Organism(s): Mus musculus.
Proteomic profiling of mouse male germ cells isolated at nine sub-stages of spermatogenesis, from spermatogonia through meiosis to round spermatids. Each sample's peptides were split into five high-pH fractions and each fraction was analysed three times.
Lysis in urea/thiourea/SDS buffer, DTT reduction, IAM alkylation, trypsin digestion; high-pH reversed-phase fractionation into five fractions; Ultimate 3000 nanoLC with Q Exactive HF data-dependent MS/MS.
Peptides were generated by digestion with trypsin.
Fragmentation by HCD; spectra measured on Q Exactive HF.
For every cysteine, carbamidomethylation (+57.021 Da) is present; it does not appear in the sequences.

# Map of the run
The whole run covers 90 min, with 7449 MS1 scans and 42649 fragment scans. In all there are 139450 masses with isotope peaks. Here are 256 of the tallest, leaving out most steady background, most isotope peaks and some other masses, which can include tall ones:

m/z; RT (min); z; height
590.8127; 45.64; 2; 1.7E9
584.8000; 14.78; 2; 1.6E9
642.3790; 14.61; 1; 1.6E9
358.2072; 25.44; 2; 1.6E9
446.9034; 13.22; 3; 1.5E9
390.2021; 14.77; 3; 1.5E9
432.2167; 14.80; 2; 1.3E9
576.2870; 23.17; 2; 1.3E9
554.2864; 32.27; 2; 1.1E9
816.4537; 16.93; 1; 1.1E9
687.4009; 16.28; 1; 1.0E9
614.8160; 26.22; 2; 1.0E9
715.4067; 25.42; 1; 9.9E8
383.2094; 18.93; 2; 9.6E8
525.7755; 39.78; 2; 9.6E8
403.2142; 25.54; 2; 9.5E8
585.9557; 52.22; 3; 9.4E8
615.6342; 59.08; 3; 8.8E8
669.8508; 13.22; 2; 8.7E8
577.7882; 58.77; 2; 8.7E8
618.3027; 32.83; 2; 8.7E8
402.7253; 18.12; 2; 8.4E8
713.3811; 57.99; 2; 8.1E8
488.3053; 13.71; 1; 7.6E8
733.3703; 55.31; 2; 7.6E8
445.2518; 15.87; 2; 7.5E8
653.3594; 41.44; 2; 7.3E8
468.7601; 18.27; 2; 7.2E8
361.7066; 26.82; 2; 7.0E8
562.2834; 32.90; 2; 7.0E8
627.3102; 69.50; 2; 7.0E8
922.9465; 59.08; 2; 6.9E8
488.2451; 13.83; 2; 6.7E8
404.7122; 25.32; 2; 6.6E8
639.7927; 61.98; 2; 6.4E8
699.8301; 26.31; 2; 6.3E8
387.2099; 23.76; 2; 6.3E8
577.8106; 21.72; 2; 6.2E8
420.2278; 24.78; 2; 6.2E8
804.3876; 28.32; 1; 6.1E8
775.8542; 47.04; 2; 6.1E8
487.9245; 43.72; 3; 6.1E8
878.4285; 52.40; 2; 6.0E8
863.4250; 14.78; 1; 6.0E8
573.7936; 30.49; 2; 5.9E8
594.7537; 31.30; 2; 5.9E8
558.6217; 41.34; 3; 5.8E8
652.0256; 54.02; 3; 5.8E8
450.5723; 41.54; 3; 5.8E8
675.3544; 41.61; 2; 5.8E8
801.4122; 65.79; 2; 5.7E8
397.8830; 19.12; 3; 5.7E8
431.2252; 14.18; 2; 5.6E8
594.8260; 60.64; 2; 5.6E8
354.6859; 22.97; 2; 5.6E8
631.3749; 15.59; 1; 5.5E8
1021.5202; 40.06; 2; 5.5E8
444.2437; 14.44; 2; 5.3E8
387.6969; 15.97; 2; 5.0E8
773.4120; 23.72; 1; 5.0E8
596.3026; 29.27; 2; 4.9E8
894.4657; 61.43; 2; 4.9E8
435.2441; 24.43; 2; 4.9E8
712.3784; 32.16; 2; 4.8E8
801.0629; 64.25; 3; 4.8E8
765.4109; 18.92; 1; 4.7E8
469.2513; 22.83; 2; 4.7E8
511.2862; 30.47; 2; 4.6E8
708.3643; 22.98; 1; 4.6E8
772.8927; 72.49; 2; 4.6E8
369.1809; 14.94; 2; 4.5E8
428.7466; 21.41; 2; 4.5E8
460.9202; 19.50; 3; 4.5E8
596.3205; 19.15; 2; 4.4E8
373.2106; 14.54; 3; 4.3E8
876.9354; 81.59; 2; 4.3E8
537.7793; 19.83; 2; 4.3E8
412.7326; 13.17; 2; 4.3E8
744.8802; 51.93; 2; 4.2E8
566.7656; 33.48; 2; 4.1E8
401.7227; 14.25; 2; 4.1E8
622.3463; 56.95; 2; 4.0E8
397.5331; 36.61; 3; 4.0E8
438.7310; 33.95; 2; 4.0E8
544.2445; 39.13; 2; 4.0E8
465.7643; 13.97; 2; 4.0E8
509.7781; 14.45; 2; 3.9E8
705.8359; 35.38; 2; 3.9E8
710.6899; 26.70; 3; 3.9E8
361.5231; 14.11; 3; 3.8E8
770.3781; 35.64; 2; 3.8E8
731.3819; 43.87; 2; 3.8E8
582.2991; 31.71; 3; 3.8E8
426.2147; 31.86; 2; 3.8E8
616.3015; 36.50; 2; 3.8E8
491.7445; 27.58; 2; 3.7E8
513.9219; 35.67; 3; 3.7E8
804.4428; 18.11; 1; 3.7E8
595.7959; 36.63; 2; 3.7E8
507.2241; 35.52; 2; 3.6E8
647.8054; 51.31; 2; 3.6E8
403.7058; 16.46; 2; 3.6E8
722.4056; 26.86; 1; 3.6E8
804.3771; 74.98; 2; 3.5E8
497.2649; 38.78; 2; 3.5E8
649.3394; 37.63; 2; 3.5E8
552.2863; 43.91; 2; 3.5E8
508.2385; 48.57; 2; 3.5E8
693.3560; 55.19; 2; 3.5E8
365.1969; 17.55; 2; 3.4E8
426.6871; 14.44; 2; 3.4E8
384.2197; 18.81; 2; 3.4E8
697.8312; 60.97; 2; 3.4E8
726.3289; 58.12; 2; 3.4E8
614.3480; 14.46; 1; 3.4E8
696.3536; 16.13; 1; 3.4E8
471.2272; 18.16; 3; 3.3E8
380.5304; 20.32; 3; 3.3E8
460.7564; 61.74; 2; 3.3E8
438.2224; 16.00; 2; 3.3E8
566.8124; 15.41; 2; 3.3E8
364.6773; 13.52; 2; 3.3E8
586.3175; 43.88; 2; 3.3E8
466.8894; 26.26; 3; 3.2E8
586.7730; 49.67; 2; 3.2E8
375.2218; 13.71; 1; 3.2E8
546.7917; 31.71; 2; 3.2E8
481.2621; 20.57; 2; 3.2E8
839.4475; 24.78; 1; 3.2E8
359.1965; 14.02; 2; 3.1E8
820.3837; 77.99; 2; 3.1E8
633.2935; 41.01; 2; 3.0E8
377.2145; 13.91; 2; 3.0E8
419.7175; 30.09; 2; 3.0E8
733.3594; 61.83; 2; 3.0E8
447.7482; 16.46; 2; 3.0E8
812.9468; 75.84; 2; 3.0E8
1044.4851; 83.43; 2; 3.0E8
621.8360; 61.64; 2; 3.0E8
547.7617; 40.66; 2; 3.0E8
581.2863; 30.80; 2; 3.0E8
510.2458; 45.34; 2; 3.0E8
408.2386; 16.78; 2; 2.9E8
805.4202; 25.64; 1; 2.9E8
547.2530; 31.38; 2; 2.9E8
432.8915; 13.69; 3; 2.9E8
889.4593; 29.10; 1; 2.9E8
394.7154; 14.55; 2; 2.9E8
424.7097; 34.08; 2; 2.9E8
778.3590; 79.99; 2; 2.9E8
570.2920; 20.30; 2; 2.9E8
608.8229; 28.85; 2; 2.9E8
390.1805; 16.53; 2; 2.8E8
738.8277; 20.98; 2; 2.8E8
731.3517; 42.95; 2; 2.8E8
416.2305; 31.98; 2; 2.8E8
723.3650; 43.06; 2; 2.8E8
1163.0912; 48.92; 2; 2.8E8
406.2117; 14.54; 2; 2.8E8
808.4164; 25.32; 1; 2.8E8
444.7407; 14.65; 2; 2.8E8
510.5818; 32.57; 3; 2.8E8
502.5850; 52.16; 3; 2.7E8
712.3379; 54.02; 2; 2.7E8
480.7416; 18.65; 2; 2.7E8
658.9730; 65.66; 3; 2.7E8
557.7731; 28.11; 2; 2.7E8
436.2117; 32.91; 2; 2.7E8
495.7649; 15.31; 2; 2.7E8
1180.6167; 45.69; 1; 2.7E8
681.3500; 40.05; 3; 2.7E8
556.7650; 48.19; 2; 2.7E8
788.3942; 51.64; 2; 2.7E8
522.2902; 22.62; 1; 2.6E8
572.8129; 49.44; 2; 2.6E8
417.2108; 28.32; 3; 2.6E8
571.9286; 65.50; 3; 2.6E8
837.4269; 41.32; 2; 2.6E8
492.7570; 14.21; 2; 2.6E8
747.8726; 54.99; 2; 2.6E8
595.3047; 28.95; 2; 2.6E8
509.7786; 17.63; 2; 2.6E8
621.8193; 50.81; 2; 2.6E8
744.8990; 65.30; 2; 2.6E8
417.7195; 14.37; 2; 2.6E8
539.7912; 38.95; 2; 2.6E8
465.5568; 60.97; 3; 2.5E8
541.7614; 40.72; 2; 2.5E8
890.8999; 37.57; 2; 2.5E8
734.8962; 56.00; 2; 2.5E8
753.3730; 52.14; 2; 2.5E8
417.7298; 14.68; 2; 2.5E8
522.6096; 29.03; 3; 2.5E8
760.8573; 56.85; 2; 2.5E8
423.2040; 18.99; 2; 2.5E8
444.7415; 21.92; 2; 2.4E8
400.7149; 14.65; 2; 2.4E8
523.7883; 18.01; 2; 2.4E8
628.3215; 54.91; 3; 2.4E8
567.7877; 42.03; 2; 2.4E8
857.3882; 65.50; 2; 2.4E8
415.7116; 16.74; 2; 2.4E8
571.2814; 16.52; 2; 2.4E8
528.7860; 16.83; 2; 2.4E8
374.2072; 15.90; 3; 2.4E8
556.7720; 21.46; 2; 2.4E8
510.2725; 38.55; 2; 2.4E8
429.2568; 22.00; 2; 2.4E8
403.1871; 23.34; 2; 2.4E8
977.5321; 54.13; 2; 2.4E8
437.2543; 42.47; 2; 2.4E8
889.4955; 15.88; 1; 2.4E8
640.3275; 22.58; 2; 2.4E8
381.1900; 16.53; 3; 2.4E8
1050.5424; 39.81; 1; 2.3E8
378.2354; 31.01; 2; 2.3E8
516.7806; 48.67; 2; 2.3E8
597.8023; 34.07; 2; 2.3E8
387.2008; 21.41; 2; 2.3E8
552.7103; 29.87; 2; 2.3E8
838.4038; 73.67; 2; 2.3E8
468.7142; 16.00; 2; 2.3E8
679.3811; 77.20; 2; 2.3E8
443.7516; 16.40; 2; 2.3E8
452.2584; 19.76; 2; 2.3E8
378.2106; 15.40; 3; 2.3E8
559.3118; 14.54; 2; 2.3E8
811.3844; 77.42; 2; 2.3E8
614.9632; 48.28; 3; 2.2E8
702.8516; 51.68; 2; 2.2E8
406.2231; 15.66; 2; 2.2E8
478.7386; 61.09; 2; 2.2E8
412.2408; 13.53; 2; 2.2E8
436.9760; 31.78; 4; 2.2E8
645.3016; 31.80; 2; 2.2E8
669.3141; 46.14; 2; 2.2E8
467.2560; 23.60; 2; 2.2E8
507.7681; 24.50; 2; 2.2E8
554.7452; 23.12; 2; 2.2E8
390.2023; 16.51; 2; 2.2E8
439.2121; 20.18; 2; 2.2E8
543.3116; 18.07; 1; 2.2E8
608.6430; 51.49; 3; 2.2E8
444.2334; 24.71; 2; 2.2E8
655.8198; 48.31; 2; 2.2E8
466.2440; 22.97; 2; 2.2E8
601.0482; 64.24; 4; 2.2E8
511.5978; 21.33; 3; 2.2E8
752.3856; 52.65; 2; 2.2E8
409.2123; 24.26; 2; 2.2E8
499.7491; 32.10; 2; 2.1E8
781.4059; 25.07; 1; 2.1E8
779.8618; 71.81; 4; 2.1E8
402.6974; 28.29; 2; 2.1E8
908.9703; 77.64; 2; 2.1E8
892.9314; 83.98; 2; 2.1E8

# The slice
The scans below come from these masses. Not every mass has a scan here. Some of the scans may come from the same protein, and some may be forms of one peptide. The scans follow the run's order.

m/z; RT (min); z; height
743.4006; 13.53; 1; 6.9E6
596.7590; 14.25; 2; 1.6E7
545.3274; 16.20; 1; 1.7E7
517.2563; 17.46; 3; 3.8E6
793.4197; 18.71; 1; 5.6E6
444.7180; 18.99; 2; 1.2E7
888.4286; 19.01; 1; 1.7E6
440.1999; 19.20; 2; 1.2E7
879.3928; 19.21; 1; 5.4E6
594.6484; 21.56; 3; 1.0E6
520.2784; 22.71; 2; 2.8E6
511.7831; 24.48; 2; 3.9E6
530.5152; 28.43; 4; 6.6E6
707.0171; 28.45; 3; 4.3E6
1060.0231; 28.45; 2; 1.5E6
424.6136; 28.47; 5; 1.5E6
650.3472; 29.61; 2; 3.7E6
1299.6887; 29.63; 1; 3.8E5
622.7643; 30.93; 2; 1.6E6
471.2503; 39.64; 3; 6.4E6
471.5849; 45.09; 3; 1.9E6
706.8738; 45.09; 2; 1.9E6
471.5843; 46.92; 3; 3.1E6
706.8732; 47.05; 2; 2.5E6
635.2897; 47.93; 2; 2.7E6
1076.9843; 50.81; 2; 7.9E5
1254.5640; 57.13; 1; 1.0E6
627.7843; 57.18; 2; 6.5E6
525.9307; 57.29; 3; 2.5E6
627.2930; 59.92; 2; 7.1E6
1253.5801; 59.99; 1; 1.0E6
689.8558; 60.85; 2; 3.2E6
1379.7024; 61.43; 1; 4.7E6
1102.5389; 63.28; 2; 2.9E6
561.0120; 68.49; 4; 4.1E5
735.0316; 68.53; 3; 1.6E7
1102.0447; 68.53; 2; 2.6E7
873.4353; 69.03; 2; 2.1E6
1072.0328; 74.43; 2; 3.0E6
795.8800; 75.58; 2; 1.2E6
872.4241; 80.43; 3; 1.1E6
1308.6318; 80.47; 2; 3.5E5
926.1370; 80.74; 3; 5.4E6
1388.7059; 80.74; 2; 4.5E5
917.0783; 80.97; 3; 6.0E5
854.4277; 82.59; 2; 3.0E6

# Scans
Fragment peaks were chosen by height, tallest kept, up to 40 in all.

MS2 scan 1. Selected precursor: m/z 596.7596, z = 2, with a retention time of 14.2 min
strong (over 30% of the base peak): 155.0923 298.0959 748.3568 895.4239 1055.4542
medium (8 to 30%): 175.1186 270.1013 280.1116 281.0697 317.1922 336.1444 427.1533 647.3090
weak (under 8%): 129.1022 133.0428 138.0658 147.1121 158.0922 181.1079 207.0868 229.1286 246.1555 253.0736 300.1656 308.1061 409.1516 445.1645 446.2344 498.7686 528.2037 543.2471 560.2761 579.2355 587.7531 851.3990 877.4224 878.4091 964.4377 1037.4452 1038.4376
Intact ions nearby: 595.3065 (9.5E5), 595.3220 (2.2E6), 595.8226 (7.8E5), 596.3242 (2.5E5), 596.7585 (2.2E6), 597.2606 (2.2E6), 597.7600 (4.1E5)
Putative IDs:
  HCFTSNEAAR	very high
Matched peaks:
ion	m/z
imm. C(cam)	133.0428
y(1)-NH3	158.0922
y(1)	175.1186
y(2)-NH3	229.1286
y(2)	246.1555
a(2)	270.1013
int. CF-CO	280.1116
b(2)	298.0959
y(3)-NH3	300.1656
int. CF	308.1061
y(3)	317.1922
int. CFT	409.1516
b(3)-H2O	427.1533
b(3)	445.1645
y(4)	446.2344
b(4)-H2O	528.2037
y(5)-NH3	543.2471
y(5)	560.2761
parent-H2O 2+	587.7531
y(6)	647.3090
y(7)	748.3568
y(8)	895.4239
y(9)-H2O	1037.4452
y(9)-NH3	1038.4376
y(9)	1055.4542

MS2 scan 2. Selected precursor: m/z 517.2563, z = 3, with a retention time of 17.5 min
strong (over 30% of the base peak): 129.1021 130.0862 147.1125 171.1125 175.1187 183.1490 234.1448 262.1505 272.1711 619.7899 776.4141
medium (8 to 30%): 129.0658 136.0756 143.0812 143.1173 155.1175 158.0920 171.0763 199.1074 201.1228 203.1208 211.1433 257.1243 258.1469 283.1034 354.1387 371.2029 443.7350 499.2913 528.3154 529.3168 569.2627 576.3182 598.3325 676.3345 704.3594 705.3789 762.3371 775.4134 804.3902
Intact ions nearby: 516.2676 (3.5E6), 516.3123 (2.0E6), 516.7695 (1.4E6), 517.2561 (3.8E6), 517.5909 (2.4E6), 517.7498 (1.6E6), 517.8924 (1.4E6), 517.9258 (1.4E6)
Putative IDs:
  TPLTSADEHNIHSK	very high
Matched peaks:
ion	m/z
y(1)-H2O	129.1021
y(1)-NH3	130.0862
y(1)	147.1125
a(2)	171.1125
b(2)	199.1074
y(2)	234.1448
y(3)	371.2029
y(10) 2+	569.2627
y(5)	598.3325
y(11) 2+	619.7899
y(12) 2+	676.3345

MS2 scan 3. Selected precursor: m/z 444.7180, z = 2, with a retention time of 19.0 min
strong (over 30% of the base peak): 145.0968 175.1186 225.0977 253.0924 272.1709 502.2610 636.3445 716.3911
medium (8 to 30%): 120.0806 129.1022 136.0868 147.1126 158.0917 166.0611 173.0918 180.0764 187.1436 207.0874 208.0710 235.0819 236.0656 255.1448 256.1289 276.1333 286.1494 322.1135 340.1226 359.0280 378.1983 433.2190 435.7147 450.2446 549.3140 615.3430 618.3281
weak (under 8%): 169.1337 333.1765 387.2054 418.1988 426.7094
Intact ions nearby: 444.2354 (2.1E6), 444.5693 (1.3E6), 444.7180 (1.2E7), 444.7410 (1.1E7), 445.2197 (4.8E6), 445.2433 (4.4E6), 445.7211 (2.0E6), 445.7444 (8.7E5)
Putative IDs:
  DHSVFQR	very high
Matched peaks:
ion	m/z
imm. F	120.0806
y(1)-NH3	158.0917
y(1)	175.1186
a(2)	225.0977
b(2)-H2O	235.0819
b(2)	253.0924
int. FQ	276.1333
y(2)-NH3	286.1494
b(3)-H2O	322.1135
b(3)	340.1226
y(6)-H2O 2+	378.1983
y(6) 2+	387.2054
y(3)-NH3	433.2190
parent-H2O 2+	435.7147
y(3)	450.2446
y(4)	549.3140
y(5)-H2O	618.3281
y(5)	636.3445

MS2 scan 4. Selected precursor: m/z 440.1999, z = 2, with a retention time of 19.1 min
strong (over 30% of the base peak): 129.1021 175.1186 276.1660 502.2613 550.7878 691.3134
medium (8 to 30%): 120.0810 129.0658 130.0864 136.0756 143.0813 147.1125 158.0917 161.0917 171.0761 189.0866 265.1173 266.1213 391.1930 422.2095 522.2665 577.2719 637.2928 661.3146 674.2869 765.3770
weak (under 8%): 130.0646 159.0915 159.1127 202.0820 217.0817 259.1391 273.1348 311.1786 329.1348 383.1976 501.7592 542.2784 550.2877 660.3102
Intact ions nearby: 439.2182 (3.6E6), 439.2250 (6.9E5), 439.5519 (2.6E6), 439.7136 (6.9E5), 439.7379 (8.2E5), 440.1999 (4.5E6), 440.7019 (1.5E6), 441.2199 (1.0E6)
Putative IDs:
  STNWDTR	very high
Matched peaks:
ion	m/z
y(1)-NH3	158.0917
imm. W	159.0915
a(2)	161.0917
b(2)-H2O	171.0761
y(1)	175.1186
b(2)	189.0866
int. DT	217.0817
y(2)-NH3	259.1391
y(2)	276.1660
y(3)	391.1930
y(4)	577.2719
y(5)-NH3	674.2869
y(5)	691.3134

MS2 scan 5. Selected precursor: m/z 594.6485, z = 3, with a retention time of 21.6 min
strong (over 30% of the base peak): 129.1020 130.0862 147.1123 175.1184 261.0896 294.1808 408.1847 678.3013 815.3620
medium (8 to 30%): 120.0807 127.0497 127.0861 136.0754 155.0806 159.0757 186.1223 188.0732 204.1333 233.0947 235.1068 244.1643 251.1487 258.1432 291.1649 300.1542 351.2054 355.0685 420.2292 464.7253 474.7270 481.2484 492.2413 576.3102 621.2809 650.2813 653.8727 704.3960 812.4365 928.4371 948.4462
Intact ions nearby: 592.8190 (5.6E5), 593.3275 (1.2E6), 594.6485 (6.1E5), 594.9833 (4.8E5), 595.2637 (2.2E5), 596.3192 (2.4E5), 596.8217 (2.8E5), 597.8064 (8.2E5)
Putative IDs:
  ASSETPRPQPVDKLEK	high
Matched peaks:
ion	m/z
y(1)-H2O	129.1020
y(1)-NH3	130.0862
y(1)	147.1123
b(2)	159.0757
y(2)-H2O	258.1432
y(11) 2+	653.8727
y(12) 2+	704.3960
y(14) 2+	812.4365

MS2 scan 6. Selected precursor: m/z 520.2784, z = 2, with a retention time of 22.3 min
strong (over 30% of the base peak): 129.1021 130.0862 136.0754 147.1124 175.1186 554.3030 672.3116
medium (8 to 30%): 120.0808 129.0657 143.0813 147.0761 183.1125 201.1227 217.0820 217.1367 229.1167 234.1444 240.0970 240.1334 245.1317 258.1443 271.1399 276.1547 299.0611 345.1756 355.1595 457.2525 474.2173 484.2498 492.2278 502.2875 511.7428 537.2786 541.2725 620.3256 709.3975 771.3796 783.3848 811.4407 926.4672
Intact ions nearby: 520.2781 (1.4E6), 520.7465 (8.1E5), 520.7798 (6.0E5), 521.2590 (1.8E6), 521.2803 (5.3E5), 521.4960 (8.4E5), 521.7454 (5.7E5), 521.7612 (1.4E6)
Putative IDs:
  LDGSIPPGQR	very high
Matched peaks:
ion	m/z
y(1)	175.1186
a(2)	201.1227
b(2)	229.1167
a(3)	258.1443
b(4)-H2O	355.1595
y(4)	457.2525
y(5)-NH3	537.2786
y(5)	554.3030
y(8)	811.4407
y(9)	926.4672

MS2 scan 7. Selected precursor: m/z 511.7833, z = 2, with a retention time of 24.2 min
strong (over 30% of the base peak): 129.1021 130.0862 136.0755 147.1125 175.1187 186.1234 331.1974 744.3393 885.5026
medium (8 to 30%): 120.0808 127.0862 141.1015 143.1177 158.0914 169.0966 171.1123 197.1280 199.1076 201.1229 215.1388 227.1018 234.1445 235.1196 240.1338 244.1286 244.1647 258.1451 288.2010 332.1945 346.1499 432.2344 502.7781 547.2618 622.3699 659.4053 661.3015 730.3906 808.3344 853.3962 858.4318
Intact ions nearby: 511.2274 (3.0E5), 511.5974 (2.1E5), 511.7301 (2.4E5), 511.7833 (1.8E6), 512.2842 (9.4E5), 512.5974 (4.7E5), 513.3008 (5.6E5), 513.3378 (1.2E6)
Putative IDs:
  HPELTLGQK	very high
Matched peaks:
ion	m/z
y(1)-H2O	129.1021
y(1)-NH3	130.0862
y(1)	147.1125
b(2)	235.1196
y(2)-NH3	258.1451
y(3)	332.1945
b(3)-H2O	346.1499
parent-H2O 2+	502.7781
y(6)	659.4053
b(7)-H2O	730.3906
b(8)-H2O	858.4318
y(8)	885.5026

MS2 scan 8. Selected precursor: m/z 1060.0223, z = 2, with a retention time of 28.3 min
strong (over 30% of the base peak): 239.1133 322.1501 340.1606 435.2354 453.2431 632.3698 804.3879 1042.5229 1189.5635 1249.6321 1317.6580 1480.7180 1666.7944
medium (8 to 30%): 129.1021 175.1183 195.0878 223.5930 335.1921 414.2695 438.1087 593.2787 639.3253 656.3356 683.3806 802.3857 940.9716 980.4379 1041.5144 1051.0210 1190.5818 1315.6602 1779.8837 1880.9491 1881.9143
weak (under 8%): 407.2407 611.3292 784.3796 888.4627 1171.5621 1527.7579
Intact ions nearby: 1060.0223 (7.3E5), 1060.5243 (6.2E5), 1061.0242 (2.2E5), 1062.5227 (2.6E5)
Putative IDs:
  THTIWYKPVREDEESTK	very high
Matched peaks:
ion	m/z
y(1)-H2O	129.1021
b(2)	239.1133
b(3)-H2O	322.1501
y(3)	335.1921
b(3)	340.1606
b(4)-H2O	435.2354
b(4)	453.2431
y(5)	593.2787
a(5)	611.3292
b(5)	639.3253
b(6)-H2O	784.3796
b(6)	802.3857
y(15) 2+	940.9716
parent-H2O 2+	1051.0210
y(10)-H2O	1171.5621
y(10)	1189.5635
y(11)	1317.6580
y(12)	1480.7180
y(13)	1666.7944
y(14)	1779.8837
y(15)	1880.9491

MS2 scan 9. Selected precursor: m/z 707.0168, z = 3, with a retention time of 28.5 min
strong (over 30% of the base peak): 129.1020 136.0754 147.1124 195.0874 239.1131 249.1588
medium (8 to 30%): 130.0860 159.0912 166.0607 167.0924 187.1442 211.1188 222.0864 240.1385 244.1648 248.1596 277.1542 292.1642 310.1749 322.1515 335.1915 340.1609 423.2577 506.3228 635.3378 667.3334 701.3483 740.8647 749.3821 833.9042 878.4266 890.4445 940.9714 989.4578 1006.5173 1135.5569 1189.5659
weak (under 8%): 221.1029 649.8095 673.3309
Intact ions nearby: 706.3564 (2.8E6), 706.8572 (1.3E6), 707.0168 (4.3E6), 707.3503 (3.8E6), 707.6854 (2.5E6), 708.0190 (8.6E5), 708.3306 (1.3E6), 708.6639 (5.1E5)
The same neutral mass as scan 8, in a different charge state and at about the same time. Shared peaks include scan 8's b(2), b(3), y(3), y(10) and y(15) 2+.
Putative IDs:
  THTIWYKPVREDEESTK	very high
Matched peaks:
ion	m/z
y(1)-H2O	129.1020
y(1)-NH3	130.0860
imm. Y	136.0754
y(1)	147.1124
imm. W	159.0912
a(2)	211.1188
b(2)-H2O	221.1029
b(2)	239.1131
y(2)	248.1596
int. YK	292.1642
b(3)-H2O	322.1515
y(3)	335.1915
b(3)	340.1609
y(16) 3+	673.3309
parent-NH3 3+	701.3483
y(12) 2+	740.8647
y(13) 2+	833.9042
y(14) 2+	890.4445
y(15) 2+	940.9714
y(10)	1189.5659
Apparently also in the isolation window: LYEKENPDIYK/2 at m/z 706.36, with b(2) 277.1542, y(2) 310.1749, y(3) 423.2577, y(5) 635.3378, y(6) 749.3821, y(7) 878.4266, b(8) 989.4578, y(8) 1006.5173, y(9) 1135.5569

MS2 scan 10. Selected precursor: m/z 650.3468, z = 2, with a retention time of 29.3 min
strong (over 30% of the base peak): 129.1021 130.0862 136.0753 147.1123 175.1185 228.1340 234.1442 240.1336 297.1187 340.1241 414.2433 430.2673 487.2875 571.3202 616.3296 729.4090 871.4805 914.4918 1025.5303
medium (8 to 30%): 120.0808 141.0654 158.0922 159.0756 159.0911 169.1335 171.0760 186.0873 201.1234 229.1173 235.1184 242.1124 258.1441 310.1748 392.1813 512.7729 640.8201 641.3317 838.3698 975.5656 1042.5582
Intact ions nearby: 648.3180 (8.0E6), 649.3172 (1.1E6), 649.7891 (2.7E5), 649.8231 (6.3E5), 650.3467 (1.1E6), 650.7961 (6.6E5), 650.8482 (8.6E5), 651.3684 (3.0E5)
Putative IDs:
  GTVQGQLQ[+0.9840]GPVSK	very high
Matched peaks:
ion	m/z
y(1)-H2O	129.1021
y(1)-NH3	130.0862
b(2)-H2O	141.0654
y(1)	147.1123
int. QG-CO	158.0922
b(2)	159.0756
int. QG	186.0873
int. TV	201.1234
int. VQ	228.1340
y(2)	234.1442
b(3)-H2O	240.1336
b(3)	258.1441
y(4)	430.2673
y(5)	487.2875
y(10)-H2O 2+	512.7729
y(11) 2+	571.3202
y(6)	616.3296
parent-H2O 2+	641.3317
y(7)	729.4090
y(9)	914.4918
y(10)-NH3	1025.5303
y(10)	1042.5582

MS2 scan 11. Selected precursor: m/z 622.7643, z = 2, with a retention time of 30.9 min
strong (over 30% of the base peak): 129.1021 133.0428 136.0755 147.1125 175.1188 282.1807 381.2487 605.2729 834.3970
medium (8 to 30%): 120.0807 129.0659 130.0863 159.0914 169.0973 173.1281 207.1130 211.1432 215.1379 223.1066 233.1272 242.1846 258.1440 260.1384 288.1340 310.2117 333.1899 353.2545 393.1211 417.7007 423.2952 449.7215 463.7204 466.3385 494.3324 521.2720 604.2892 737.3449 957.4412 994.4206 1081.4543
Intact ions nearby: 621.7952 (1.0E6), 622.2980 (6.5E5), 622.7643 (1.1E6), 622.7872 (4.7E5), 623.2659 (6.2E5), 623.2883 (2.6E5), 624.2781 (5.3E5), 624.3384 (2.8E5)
Putative IDs:
  YSCPSESTWK	very high
Matched peaks:
ion	m/z
y(1)-H2O	129.1021
y(1)-NH3	130.0863
imm. C(cam)	133.0428
imm. Y	136.0755
y(1)	147.1125
imm. W	159.0914
a(2)	223.1066
y(2)	333.1899
b(3)-H2O	393.1211
y(7) 2+	417.7007
y(4)	521.2720
y(6)	737.3449
y(7)	834.3970
y(8)	994.4206
y(9)	1081.4543

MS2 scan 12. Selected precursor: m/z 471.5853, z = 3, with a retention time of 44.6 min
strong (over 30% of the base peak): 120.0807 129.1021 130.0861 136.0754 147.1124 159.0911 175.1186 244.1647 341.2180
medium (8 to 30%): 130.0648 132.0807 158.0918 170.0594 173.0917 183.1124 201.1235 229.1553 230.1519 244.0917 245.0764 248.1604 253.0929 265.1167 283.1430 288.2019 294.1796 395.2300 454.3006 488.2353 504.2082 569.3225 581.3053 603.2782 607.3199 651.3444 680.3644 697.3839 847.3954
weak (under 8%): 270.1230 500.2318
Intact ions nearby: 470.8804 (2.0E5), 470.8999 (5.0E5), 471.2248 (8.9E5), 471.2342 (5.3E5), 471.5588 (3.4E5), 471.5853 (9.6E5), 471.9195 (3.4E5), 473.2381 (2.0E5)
Putative IDs:
  MKEDVLQDLPPK	very high
Matched peaks:
ion	m/z
y(1)-H2O	129.1021
y(1)-NH3	130.0861
y(1)	147.1124
b(4)-NH3 2+	244.0917
y(2)	244.1647
y(3)	341.2180
y(4)	454.3006
b(4)	504.2082
y(5)	569.3225
b(5)	603.2782
y(6)-NH3	680.3644
y(6)	697.3839

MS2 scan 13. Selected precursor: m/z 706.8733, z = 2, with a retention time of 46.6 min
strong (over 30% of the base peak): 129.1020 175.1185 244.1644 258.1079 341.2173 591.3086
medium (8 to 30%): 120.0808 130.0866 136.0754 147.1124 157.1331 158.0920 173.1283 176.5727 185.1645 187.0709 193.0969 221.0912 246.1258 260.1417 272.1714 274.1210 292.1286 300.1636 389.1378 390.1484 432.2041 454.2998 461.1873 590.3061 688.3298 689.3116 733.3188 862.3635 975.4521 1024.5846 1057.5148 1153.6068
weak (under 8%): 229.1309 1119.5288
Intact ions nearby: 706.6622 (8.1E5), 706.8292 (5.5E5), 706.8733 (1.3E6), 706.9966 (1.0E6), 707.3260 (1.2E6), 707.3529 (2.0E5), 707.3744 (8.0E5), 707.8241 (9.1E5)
Same neutral mass as scan 12, at another charge, but 2 min later. Recurring here: scan 12's y(1), y(2), y(3) and y(4).
Putative IDs:
  MKEDVLQDLPPK	very high
Matched peaks:
ion	m/z
y(1)-H2O	129.1020
y(1)-NH3	130.0866
y(1)	147.1124
y(2)	244.1644
b(2)	260.1417
y(3)	341.2173
y(4)	454.2998
y(10)	1153.6068

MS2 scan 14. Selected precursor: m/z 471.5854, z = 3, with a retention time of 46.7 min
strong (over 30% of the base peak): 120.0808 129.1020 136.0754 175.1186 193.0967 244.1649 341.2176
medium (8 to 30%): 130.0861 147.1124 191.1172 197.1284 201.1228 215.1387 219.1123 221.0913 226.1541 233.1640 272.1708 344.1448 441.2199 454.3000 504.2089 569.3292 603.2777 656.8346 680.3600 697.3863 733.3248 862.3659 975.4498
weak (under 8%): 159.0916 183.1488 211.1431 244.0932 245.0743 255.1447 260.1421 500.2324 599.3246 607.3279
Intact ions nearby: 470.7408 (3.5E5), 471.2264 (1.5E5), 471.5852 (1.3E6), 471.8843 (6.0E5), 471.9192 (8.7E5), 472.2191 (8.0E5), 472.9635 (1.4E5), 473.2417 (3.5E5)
The same precursor as scan 12, but 2 min later. Shared peaks include scan 12's b(4), b(5), y(1), y(2), y(3), y(4), y(5) and y(6).
Putative IDs:
  MKEDVLQDLPPK	very high
Matched peaks:
ion	m/z
y(1)-H2O	129.1020
y(1)-NH3	130.0861
y(1)	147.1124
y(2)-H2O	226.1541
b(4)-NH3 2+	244.0932
y(2)	244.1649
b(2)	260.1421
y(3)	341.2176
int. EDV	344.1448
y(4)	454.3000
b(4)	504.2089
y(5)	569.3292
b(5)	603.2777
y(6)-NH3	680.3600
y(6)	697.3863

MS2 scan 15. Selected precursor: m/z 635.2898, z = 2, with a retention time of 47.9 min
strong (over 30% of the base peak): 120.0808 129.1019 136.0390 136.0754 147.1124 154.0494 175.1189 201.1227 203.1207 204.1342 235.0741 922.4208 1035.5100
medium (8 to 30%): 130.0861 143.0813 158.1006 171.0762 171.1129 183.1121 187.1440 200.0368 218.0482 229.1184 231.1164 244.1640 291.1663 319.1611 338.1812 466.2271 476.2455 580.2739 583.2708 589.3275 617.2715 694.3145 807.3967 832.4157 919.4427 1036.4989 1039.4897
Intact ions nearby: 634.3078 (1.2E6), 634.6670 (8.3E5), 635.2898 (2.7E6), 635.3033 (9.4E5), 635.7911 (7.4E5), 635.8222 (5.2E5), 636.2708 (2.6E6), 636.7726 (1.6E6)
Putative IDs:
  SM[+15.9949]IDLNNFDGK	very high
Matched peaks:
ion	m/z
imm. F	120.0808
y(1)-H2O	129.1019
y(1)-NH3	130.0861
y(1)	147.1124
b(2)-CH4SO	171.0762
y(2)	204.1342
b(2)	235.0741
y(3)	319.1611
y(4)	466.2271
y(5)	580.2739
y(6)	694.3145
y(7)	807.3967
y(8)	922.4208
y(9)	1035.5100

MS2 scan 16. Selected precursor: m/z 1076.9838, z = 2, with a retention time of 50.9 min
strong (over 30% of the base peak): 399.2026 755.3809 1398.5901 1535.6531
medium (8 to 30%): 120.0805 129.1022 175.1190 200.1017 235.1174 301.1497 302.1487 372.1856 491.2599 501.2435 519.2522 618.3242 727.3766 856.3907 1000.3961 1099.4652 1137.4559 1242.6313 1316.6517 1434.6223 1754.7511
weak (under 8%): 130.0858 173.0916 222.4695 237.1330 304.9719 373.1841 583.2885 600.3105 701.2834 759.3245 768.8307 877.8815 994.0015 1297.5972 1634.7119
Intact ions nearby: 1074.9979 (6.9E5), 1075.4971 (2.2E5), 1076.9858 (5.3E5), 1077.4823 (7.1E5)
Putative IDs:
  TAQAFVHPSDQDEGRDPPW	very high
Matched peaks:
ion	m/z
imm. F	120.0805
b(2)	173.0916
int. AQ	200.1017
int. HP	235.1174
int. VH	237.1330
b(3)	301.1497
y(2)	302.1487
b(4)	372.1856
y(3)	399.2026
a(5)	491.2599
b(5)-H2O	501.2435
b(5)	519.2522
b(6)-H2O	600.3105
b(6)	618.3242
b(7)	755.3809
y(13)-H2O 2+	759.3245
y(7)	856.3907
b(16) 2+	877.8815
y(9)	1099.4652
b(12)	1297.5972
y(12)	1398.5901
y(13)	1535.6531
y(14)	1634.7119
b(16)	1754.7511

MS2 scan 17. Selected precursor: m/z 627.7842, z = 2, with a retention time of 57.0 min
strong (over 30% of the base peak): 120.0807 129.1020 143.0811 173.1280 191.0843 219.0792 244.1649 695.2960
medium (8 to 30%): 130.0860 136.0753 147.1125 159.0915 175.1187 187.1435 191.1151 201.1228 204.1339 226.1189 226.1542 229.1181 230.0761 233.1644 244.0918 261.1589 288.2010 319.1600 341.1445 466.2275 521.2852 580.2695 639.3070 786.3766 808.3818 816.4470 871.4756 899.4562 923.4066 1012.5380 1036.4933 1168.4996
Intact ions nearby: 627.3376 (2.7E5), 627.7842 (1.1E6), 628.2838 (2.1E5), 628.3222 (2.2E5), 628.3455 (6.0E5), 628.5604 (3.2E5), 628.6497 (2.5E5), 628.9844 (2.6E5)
Relative to scan 15, the neutral mass is about 15.01 Da lighter. Shared peaks include that scan's y(1), y(2), y(3), y(4) and y(5).
Putative IDs:
  SMIDLN[+0.9840]NFDGK	high
Matched peaks:
ion	m/z
imm. F	120.0807
y(1)-H2O	129.1020
y(1)-NH3	130.0860
y(1)	147.1125
a(2)	191.0843
int. ID-CO	201.1228
y(2)	204.1339
b(2)	219.0792
int. ID	229.1181
int. N[+0.9840]N	230.0761
y(3)	319.1600
y(4)	466.2275
y(5)	580.2695
y(6)	695.2960
y(7)	808.3818
y(8)	923.4066
y(9)	1036.4933

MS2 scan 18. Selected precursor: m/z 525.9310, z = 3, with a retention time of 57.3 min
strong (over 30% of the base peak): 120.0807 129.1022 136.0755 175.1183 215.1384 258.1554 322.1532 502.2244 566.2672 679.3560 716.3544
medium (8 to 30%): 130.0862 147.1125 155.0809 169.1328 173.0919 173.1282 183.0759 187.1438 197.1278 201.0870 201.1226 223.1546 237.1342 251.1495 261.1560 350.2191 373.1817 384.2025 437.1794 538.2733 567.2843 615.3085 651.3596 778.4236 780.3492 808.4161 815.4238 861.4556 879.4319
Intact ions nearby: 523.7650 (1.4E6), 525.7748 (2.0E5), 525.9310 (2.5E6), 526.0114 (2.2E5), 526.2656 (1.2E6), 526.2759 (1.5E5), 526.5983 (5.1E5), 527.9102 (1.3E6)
Putative IDs:
  EAFVHIVTLEDM[+15.9949]R	very high
Matched peaks:
ion	m/z
imm. F	120.0807
a(2)	173.0919
y(1)	175.1183
b(2)-H2O	183.0759
b(2)	201.0870
y(2)-CH4SO	258.1554
y(2)	322.1532
int. VHI	350.2191
y(3)-CH4SO	373.1817
int. FVH	384.2025
y(3)	437.1794
y(4)-CH4SO	502.2244
b(5)-H2O	566.2672
y(5)-CH4SO	615.3085
b(6)-H2O	679.3560
y(6)-CH4SO	716.3544
b(7)-H2O	778.4236
y(6)	780.3492
y(7)-CH4SO	815.4238
y(7)	879.4319

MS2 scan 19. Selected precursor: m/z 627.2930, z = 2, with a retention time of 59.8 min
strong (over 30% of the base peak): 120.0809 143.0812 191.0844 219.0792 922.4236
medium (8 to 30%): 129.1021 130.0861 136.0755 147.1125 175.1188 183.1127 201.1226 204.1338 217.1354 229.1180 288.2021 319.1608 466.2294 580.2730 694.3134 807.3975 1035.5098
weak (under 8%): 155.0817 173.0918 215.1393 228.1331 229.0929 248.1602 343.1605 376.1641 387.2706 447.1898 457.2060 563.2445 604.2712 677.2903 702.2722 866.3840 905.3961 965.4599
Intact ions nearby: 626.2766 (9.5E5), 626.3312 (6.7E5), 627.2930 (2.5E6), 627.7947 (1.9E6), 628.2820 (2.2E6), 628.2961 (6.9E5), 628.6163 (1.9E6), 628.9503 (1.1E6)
Relative to scan 17, the neutral mass is about 0.98 Da lighter. Recurring here: that scan's b(2), y(1), y(2), y(3), y(4) and y(5). Shifted by that mass: that scan's y(6) to 694.3134, y(7) to 807.3975, y(8) to 922.4236, y(9) to 1035.5098.
Putative IDs:
  SMIDLNNFDGK	very high
Matched peaks:
ion	m/z
imm. F	120.0809
y(1)-H2O	129.1021
y(1)-NH3	130.0861
y(1)	147.1125
a(2)	191.0844
int. ID-CO	201.1226
y(2)	204.1338
b(2)	219.0792
int. LN	228.1331
int. NN	229.0929
int. ID	229.1180
y(3)	319.1608
int. DLN	343.1605
b(4)	447.1898
int. DLNN	457.2060
y(4)	466.2294
y(5)-NH3	563.2445
y(5)	580.2730
y(6)-NH3	677.2903
y(6)	694.3134
y(7)	807.3975
y(8)-NH3	905.3961
y(8)	922.4236
y(9)	1035.5098

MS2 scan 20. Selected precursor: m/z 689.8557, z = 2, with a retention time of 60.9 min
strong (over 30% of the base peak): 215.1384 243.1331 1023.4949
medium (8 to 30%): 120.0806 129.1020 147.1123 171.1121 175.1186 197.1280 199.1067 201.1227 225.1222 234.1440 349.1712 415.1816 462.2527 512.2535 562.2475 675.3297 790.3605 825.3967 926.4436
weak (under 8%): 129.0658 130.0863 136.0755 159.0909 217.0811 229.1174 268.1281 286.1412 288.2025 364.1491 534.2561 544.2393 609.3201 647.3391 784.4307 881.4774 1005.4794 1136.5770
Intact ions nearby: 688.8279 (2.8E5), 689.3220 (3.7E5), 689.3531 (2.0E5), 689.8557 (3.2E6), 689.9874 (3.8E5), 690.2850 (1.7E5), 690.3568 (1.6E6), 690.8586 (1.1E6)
Putative IDs:
  EIIPTSEFIN[+0.9840]SK	very high
Matched peaks:
ion	m/z
imm. F	120.0806
y(1)-H2O	129.1020
y(1)-NH3	130.0863
y(1)	147.1123
int. PT-CO	171.1121
int. PT	199.1067
int. IN[+0.9840]-CO	201.1227
a(2)	215.1384
int. SE	217.0811
b(2)-H2O	225.1222
int. IN[+0.9840]	229.1174
y(2)	234.1440
b(2)	243.1331
int. PTS-H2O	268.1281
int. PTS	286.1412
y(3)	349.1712
int. SEF	364.1491
int. PTSE	415.1816
y(4)	462.2527
y(9) 2+	512.2535
int. PTSEF	562.2475
y(5)	609.3201
int. PTSEFI	675.3297
y(7)	825.3967
y(8)	926.4436
y(9)-H2O	1005.4794
y(9)	1023.4949
y(10)	1136.5770

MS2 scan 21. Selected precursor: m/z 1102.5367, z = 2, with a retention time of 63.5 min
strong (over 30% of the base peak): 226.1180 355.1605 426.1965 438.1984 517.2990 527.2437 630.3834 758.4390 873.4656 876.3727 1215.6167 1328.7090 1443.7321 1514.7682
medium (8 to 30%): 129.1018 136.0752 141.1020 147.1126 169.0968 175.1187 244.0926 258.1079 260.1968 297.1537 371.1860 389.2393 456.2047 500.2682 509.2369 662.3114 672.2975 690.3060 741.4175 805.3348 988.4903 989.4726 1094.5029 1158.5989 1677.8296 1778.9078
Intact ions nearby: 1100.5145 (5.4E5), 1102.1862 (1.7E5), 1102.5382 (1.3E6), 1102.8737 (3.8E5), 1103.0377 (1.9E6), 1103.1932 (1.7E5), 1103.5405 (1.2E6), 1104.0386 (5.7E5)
Putative IDs:
  APQETYADIGGLDN[+0.9840]QIQEIK	very high
Matched peaks:
ion	m/z
y(1)-H2O	129.1018
imm. Y	136.0752
a(2)	141.1020
y(1)	147.1126
b(2)	169.0968
int. PQ	226.1180
int. N[+0.9840]Q	244.0926
int. QE	258.1079
y(2)	260.1968
b(3)	297.1537
int. PQE	355.1605
y(3)	389.2393
b(4)	426.1965
int. PQET	456.2047
y(4)-NH3	500.2682
b(5)-H2O	509.2369
y(4)	517.2990
b(5)	527.2437
y(5)	630.3834
a(6)	662.3114
b(6)-H2O	672.2975
b(6)	690.3060
y(6)-NH3	741.4175
y(6)	758.4390
y(7)	873.4656
b(8)	876.3727
y(8)	988.4903
y(10)	1158.5989
y(11)	1215.6167
y(12)	1328.7090
y(13)	1443.7321
y(14)	1514.7682
y(15)	1677.8296

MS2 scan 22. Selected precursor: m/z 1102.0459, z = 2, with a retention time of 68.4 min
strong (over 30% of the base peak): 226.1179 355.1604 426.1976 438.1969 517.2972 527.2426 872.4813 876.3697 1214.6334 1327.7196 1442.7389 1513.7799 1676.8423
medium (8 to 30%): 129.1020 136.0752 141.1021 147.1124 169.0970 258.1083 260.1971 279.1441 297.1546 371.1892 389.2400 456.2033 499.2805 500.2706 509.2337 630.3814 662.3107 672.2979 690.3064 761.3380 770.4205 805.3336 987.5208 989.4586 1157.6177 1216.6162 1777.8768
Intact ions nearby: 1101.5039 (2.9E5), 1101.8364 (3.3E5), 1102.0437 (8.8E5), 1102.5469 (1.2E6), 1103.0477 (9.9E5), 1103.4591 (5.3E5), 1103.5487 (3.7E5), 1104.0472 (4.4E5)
Relative to scan 21, the neutral mass is about 0.98 Da lighter. Shared peaks include scan 21's b(5), b(6), b(8), y(1), y(2), y(3), y(4) and y(5). Shifted by that mass: scan 21's y(7) to 872.4813, y(10) to 1157.6177, y(11) to 1214.6334, y(12) to 1327.7196, y(13) to 1442.7389.
Putative IDs:
  APQETYADIGGLDNQIQEIK	very high
Matched peaks:
ion	m/z
y(1)-H2O	129.1020
imm. Y	136.0752
a(2)	141.1021
y(1)	147.1124
b(2)	169.0970
int. PQ	226.1179
int. QE	258.1083
y(2)	260.1971
b(3)-H2O	279.1441
b(3)	297.1546
int. PQE	355.1604
int. IQE	371.1892
y(3)	389.2400
b(4)	426.1976
y(4)-H2O	499.2805
y(4)-NH3	500.2706
b(5)-H2O	509.2337
y(4)	517.2972
b(5)	527.2426
y(5)	630.3814
a(6)	662.3107
b(6)-H2O	672.2979
b(6)	690.3064
b(7)	761.3380
y(7)	872.4813
b(8)	876.3697
b(9)	989.4586
y(10)	1157.6177
y(11)	1214.6334
y(12)	1327.7196
y(13)	1442.7389
y(14)	1513.7799
y(15)	1676.8423
y(16)	1777.8768

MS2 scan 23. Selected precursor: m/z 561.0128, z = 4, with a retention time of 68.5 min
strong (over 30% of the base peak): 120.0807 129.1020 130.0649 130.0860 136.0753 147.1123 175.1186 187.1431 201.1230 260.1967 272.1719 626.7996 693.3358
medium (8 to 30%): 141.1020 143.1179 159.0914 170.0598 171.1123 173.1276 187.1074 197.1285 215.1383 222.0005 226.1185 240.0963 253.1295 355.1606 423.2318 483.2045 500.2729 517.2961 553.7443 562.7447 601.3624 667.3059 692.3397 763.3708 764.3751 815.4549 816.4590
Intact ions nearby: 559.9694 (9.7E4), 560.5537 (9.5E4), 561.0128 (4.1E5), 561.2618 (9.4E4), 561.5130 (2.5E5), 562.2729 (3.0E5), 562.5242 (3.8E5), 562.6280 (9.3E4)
Putative IDs:
  APQETYADIGGLDNQIQEIK and a calcium ion in place of two protons (+37.947 Da), position not fixed by the fragments	low
Matched peaks:
ion	m/z
y(1)-H2O	129.1020
y(1)-NH3	130.0860
imm. Y	136.0753
a(2)	141.1020
y(1)	147.1123
y(2)	260.1967
int. PQE	355.1606
y(4)-NH3	500.2729
y(4)	517.2961
y(11) 2+	626.7996

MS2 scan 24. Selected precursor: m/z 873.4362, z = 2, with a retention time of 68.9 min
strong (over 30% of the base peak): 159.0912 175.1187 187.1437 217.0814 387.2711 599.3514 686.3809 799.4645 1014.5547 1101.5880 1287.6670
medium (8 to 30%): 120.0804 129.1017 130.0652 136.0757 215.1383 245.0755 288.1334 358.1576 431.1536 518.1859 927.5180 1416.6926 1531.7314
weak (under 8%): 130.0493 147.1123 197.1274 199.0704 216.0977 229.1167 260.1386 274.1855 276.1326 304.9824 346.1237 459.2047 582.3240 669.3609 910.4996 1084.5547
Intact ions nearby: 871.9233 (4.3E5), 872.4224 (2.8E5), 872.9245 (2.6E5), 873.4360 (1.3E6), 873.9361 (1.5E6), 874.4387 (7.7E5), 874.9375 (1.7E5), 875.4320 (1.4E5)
Putative IDs:
  TLN[+0.9840]EWSSQISPDLVR	very high
Matched peaks:
ion	m/z
imm. W	159.0912
y(1)	175.1187
a(2)	187.1437
b(2)-H2O	197.1274
b(2)	215.1383
int. SQ	216.0977
int. N[+0.9840]E-CO	217.0814
int. LN[+0.9840]	229.1167
int. N[+0.9840]E	245.0755
y(2)	274.1855
int. LN[+0.9840]E	358.1576
y(3)	387.2711
int. N[+0.9840]EW	431.1536
b(4)	459.2047
int. N[+0.9840]EWS	518.1859
y(5)-NH3	582.3240
y(5)	599.3514
y(6)-NH3	669.3609
y(6)	686.3809
y(7)	799.4645
y(8)-NH3	910.4996
y(8)	927.5180
y(9)	1014.5547
y(10)-NH3	1084.5547
y(10)	1101.5880
y(11)	1287.6670
y(12)	1416.6926
y(13)	1531.7314

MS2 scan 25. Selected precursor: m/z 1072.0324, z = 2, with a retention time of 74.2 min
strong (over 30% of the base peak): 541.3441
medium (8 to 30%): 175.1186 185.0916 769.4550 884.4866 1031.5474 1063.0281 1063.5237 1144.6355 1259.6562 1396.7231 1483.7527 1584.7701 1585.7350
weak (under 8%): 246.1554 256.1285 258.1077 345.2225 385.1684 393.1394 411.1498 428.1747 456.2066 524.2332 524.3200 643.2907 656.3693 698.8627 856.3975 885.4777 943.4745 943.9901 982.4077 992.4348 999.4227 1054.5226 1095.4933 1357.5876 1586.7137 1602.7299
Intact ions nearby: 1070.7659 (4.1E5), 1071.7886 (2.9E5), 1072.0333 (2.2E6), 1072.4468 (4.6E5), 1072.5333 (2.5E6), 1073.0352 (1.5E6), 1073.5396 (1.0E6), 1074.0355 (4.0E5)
Putative IDs:
  QETSLTSHDLFDIDPVVAR	very high
Matched peaks:
ion	m/z
y(1)	175.1186
y(2)	246.1554
b(2)	258.1077
y(3)	345.2225
b(4)-H2O	428.1747
y(5)-NH3	524.3200
y(5)	541.3441
b(6)-NH3	643.2907
y(6)	656.3693
y(12) 2+	698.8627
y(7)	769.4550
y(8)	884.4866
y(17) 2+	943.4745
b(9)-NH3	982.4077
b(9)	999.4227
y(9)	1031.5474
parent-H2O 2+	1063.0281
parent-NH3 2+	1063.5237
b(10)-NH3	1095.4933
y(10)	1144.6355
y(11)	1259.6562
b(12)-NH3	1357.5876
y(12)	1396.7231
y(13)	1483.7527
b(14)	1602.7299

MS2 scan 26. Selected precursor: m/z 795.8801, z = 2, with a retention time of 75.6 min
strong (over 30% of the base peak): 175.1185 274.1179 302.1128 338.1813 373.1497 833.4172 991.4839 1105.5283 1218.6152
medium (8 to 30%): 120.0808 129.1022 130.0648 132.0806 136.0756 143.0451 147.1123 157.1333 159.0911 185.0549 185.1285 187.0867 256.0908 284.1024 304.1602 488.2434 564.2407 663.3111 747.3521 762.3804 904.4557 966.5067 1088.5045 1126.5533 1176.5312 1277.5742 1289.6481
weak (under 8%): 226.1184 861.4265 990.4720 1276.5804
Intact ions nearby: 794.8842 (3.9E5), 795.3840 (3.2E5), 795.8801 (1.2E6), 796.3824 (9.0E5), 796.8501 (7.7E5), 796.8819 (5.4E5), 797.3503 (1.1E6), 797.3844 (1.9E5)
Putative IDs:
  DWALNSAAVVMEER	very high
Matched peaks:
ion	m/z
int. AL-CO	157.1333
imm. W	159.0911
y(1)	175.1185
int. AL	185.1285
a(2)	274.1179
b(2)-H2O	284.1024
b(2)	302.1128
y(2)	304.1602
b(3)	373.1497
y(4)	564.2407
y(5)	663.3111
y(6)	762.3804
y(7)	833.4172
y(8)	904.4557
y(9)	991.4839
y(10)-NH3	1088.5045
y(10)	1105.5283
y(11)	1218.6152
y(12)	1289.6481

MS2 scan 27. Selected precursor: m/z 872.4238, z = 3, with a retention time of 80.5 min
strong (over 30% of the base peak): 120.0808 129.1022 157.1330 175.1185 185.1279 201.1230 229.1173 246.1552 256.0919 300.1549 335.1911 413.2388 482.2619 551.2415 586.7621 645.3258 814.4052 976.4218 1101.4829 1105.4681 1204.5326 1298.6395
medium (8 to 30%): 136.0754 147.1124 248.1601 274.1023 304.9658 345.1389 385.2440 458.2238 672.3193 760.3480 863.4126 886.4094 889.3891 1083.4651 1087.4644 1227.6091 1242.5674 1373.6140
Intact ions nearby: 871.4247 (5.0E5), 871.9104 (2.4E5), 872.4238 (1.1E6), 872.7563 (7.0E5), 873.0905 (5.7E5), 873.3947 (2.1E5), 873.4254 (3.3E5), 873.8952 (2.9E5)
Putative IDs:
  LADLLDVDKDEALVESEDYFSTK	very high
Matched peaks:
ion	m/z
imm. F	120.0808
y(1)-H2O	129.1022
imm. Y	136.0754
y(1)	147.1124
a(2)	157.1330
b(2)	185.1279
int. DL-CO	201.1230
int. DL	229.1173
y(2)	248.1601
b(3)	300.1549
y(3)	335.1911
a(4)	385.2440
b(4)	413.2388
int. DVDK	458.2238
y(4)	482.2619
y(5)	645.3258
y(6)	760.3480
y(7)	889.3891
y(8)	976.4218
y(9)-H2O	1087.4644
y(9)	1105.4681
y(10)	1204.5326
b(11)	1227.6091
b(12)	1298.6395

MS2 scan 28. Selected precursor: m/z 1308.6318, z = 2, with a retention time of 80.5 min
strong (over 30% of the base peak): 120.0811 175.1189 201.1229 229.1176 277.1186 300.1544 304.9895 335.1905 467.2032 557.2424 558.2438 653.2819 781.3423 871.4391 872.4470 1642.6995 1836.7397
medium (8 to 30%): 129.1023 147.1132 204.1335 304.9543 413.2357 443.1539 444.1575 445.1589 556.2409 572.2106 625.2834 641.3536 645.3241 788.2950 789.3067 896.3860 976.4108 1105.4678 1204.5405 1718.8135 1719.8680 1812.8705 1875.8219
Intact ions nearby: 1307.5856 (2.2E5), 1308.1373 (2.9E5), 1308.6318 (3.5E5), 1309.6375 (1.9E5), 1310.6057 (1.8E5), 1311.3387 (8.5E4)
Putative IDs:
  LADLLDVDKDEALVESEDYFSTK at M+1	high
Matched peaks:
ion	m/z
imm. F	120.0811
y(1)-H2O	129.1023
y(1)	147.1132
b(3)	300.1544
y(3)	335.1905
b(4)	413.2357
b(6)	641.3536
y(5)	645.3241
y(8)	976.4108
y(9)	1105.4678
y(10)	1204.5405
y(16)	1875.8219

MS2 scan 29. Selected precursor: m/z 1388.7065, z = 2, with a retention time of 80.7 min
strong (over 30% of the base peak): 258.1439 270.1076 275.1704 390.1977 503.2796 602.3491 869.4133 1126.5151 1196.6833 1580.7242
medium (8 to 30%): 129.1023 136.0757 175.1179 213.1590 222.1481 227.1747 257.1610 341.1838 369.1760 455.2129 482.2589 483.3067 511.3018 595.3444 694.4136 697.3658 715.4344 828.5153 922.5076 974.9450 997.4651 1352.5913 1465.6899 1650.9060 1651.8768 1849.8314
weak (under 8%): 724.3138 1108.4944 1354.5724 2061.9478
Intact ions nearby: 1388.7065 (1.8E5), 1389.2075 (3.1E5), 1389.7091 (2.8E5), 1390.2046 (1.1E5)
Putative IDs:
  ILFHGEGDQEPELDPGDVIIVLDQK	very high
Matched peaks:
ion	m/z
y(1)-H2O	129.1023
int. VI	213.1590
b(2)	227.1747
y(2)-H2O	257.1610
y(2)-NH3	258.1439
int. DPG	270.1076
y(2)	275.1704
int. PGDV	369.1760
y(3)	390.1977
int. PELD	455.2129
int. PGDVI	482.2589
a(4)	483.3067
y(4)	503.2796
b(4)	511.3018
int. PGDVII	595.3444
y(5)	602.3491
b(6)	697.3658
y(6)	715.4344
y(7)	828.5153
b(8)	869.4133
b(18) 2+	974.9450
b(9)	997.4651
b(10)-H2O	1108.4944
b(10)	1126.5151
y(11)	1196.6833
b(13)	1465.6899
b(14)	1580.7242
y(15)	1650.9060
b(17)	1849.8314

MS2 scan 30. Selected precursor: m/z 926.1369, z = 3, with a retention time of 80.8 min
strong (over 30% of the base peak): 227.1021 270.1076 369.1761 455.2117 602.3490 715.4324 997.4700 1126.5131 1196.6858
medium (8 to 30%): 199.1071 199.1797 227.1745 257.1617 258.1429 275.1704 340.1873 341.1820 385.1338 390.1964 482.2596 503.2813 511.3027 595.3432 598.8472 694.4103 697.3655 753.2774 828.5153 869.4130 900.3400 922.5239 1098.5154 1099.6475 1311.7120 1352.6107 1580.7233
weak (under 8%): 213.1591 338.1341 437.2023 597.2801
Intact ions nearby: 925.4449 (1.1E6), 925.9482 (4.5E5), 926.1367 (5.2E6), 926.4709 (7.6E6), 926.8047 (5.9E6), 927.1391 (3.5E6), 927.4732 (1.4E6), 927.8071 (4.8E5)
Same neutral mass as scan 29, at another charge and at about the same time. Recurring here: scan 29's b(14), y(2), y(3), y(4), y(5), y(6), y(7) and y(11).
Putative IDs:
  ILFHGEGDQEPELDPGDVIIVLDQK	very high
Matched peaks:
ion	m/z
int. EP-CO	199.1071
a(2)	199.1797
int. VI	213.1591
int. EP	227.1021
b(2)	227.1745
y(2)-H2O	257.1617
y(2)-NH3	258.1429
int. DPG	270.1076
y(2)	275.1704
int. PEL	340.1873
int. PGDV	369.1761
int. DPGD	385.1338
y(3)	390.1964
int. PELD	455.2117
int. PGDVI	482.2596
y(4)	503.2813
b(4)	511.3027
int. PGDVII	595.3432
y(11) 2+	598.8472
y(5)	602.3490
b(6)	697.3655
y(6)	715.4324
y(7)	828.5153
b(8)	869.4130
b(9)	997.4700
a(10)	1098.5154
b(10)	1126.5131
y(11)	1196.6858
y(12)	1311.7120
b(12)	1352.6107
b(14)	1580.7233

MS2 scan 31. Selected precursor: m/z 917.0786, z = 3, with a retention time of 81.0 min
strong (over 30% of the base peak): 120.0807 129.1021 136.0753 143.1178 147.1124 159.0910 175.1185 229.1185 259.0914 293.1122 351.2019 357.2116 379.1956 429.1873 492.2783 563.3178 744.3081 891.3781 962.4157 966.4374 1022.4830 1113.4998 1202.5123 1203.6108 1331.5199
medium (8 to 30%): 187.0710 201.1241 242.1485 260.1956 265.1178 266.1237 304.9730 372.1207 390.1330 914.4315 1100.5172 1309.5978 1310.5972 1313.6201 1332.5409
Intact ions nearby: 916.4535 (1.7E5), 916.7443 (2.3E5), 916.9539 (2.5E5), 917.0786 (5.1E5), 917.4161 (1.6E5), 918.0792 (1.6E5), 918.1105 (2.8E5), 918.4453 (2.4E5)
Putative IDs:
  EPGLLASCSDDGEVAFWEYHQPAGL at M+1	low
Matched peaks:
ion	m/z
imm. F	120.0807
imm. Y	136.0753
imm. W	159.0910
y(3)-H2O	242.1485
y(4)	357.2116
b(4)-H2O	379.1956
int. YHQ	429.1873
b(5)-H2O	492.2783
b(6)-H2O	563.3178
y(8)	914.4315
y(9)	1100.5172
b(12)	1202.5123
b(13)	1331.5199

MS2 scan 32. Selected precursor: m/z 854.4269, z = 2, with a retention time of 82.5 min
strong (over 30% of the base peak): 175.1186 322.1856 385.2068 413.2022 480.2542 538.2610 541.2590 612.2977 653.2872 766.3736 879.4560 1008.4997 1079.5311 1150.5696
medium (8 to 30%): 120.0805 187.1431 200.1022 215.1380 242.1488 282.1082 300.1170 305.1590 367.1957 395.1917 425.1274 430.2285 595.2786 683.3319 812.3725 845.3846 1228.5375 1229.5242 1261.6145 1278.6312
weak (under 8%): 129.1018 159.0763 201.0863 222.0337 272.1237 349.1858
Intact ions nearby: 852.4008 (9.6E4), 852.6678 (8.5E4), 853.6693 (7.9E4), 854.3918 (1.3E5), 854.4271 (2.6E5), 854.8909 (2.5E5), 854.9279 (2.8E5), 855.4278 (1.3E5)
Putative IDs:
  QSTLQAAELIDSEFR	very high
Matched peaks:
ion	m/z
imm. F	120.0805
y(1)	175.1186
int. TL-CO	187.1431
int. QA	200.1022
int. AE	201.0863
int. TL	215.1380
int. LQ	242.1488
int. AAE	272.1237
b(3)-NH3	300.1170
y(2)-NH3	305.1590
y(2)	322.1856
int. AAEL	385.2068
b(4)-NH3	413.2022
b(4)	430.2285
y(4)	538.2610
b(5)-NH3	541.2590
b(6)-NH3	612.2977
y(5)	653.2872
b(7)-NH3	683.3319
y(6)	766.3736
b(8)-NH3	812.3725
y(7)	879.4560
y(8)	1008.4997
y(9)	1079.5311
y(10)	1150.5696
y(11)-NH3	1261.6145
y(11)	1278.6312

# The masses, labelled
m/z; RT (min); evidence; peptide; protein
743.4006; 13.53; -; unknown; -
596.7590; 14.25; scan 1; HCFTSNEAAR; Thumpd3
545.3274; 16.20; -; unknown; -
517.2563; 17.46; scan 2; TPLTSADEHNIHSK; Cep170
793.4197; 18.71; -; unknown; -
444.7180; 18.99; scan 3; DHSVFQR; Dnaja4
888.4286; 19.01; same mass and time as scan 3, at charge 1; DHSVFQR; Dnaja4
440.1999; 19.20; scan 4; STNWDTR; Btaf1
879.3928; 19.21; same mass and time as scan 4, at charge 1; STNWDTR; Btaf1
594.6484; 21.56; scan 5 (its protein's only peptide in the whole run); ASSETPRPQPVDKLEK; Rnf214 (rests on one peptide)
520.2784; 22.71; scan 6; LDGSIPPGQR; Btaf1
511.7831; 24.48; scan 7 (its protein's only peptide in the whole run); HPELTLGQK; Fam216a (rests on one peptide)
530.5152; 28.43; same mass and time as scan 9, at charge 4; THTIWYKPVREDEESTK; Trip12
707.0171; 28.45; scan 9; THTIWYKPVREDEESTK; Trip12
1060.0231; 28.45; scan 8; THTIWYKPVREDEESTK; Trip12
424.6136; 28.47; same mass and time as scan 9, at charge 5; THTIWYKPVREDEESTK; Trip12
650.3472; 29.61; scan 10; GTVQGQLQ[+0.9840]GPVSK; Acyp1
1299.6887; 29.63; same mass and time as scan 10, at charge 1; GTVQGQLQ[+0.9840]GPVSK; Acyp1
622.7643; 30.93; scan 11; YSCPSESTWK; Mon2
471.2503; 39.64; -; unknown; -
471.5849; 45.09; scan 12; MKEDVLQDLPPK; Btaf1
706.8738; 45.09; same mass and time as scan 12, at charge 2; MKEDVLQDLPPK; Btaf1
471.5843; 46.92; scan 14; MKEDVLQDLPPK; Btaf1
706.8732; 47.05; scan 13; MKEDVLQDLPPK; Btaf1
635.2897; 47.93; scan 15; SM[+15.9949]IDLNNFDGK; Btaf1
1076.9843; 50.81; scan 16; TAQAFVHPSDQDEGRDPPW; Thumpd3
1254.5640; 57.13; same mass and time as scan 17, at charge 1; SMIDLN[+0.9840]NFDGK; Btaf1
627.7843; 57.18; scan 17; SMIDLN[+0.9840]NFDGK; Btaf1
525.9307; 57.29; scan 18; EAFVHIVTLEDM[+15.9949]R; Rbm12
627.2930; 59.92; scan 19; SMIDLNNFDGK; Btaf1
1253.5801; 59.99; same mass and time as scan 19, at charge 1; SMIDLNNFDGK; Btaf1
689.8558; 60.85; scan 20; EIIPTSEFIN[+0.9840]SK; Trip12
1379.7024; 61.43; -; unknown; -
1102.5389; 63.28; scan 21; APQETYADIGGLDN[+0.9840]QIQEIK; Psmc1
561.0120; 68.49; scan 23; APQETYADIGGLDNQIQEIK with a calcium ion in place of two protons (+37.947 Da); the site is not settled (only a guess); Psmc1, if the peptide is right
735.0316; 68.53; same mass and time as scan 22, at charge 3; APQETYADIGGLDNQIQEIK; Psmc1
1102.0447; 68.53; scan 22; APQETYADIGGLDNQIQEIK; Psmc1
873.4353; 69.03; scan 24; TLN[+0.9840]EWSSQISPDLVR; Gclm
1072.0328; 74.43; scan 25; QETSLTSHDLFDIDPVVAR; Trip12
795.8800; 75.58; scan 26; DWALNSAAVVMEER; Cep170
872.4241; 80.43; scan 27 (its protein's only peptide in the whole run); LADLLDVDKDEALVESEDYFSTK; Trappc10 (rests on one peptide)
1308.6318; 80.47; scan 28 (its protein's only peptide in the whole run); LADLLDVDKDEALVESEDYFSTK at M+1; Trappc10 (rests on one peptide)
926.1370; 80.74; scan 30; ILFHGEGDQEPELDPGDVIIVLDQK; Dnaja4
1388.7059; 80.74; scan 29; ILFHGEGDQEPELDPGDVIIVLDQK; Dnaja4
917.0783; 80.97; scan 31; EPGLLASCSDDGEVAFWEYHQPAGL at M+1 (uncertain); Ciao1, if the peptide is right
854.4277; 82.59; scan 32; QSTLQAAELIDSEFR; Btaf1

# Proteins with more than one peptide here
- Scans 1 and 16: 2 peptides of tRNA (guanine(6)-N(2))-methyltransferase THUMP3 (Thumpd3, P97770). These scans cover residues 240-249 and 487-505 of its 505 residues.
- Scans 2 and 26: 2 peptides of Centrosomal protein of 170 kDa (Cep170, Q6A065). These scans cover residues 544-557 and 1044-1057 of its 1588 residues.
- Scans 3, 29 and 30: 2 peptides of DnaJ homolog subfamily A member 4 (Dnaja4, Q9JMC3). These scans cover residues 223-254 of its 397 residues.
- Scans 4, 6, 12, 13, 14, 15, 17, 19 and 32: 5 peptides of B-TFIID TATA-box binding protein associated factor 1 (Btaf1, E9QAE3). These scans cover residues 53-59, 186-200, 1058-1068, 1503-1514 and 1676-1685 of its 1848 residues.
- Scans 8, 9, 20 and 25: 3 peptides of E3 ubiquitin-protein ligase TRIP12 (Trip12, G5E870). These scans cover residues 1426-1442, 1529-1540 and 1762-1780 of its 2025 residues.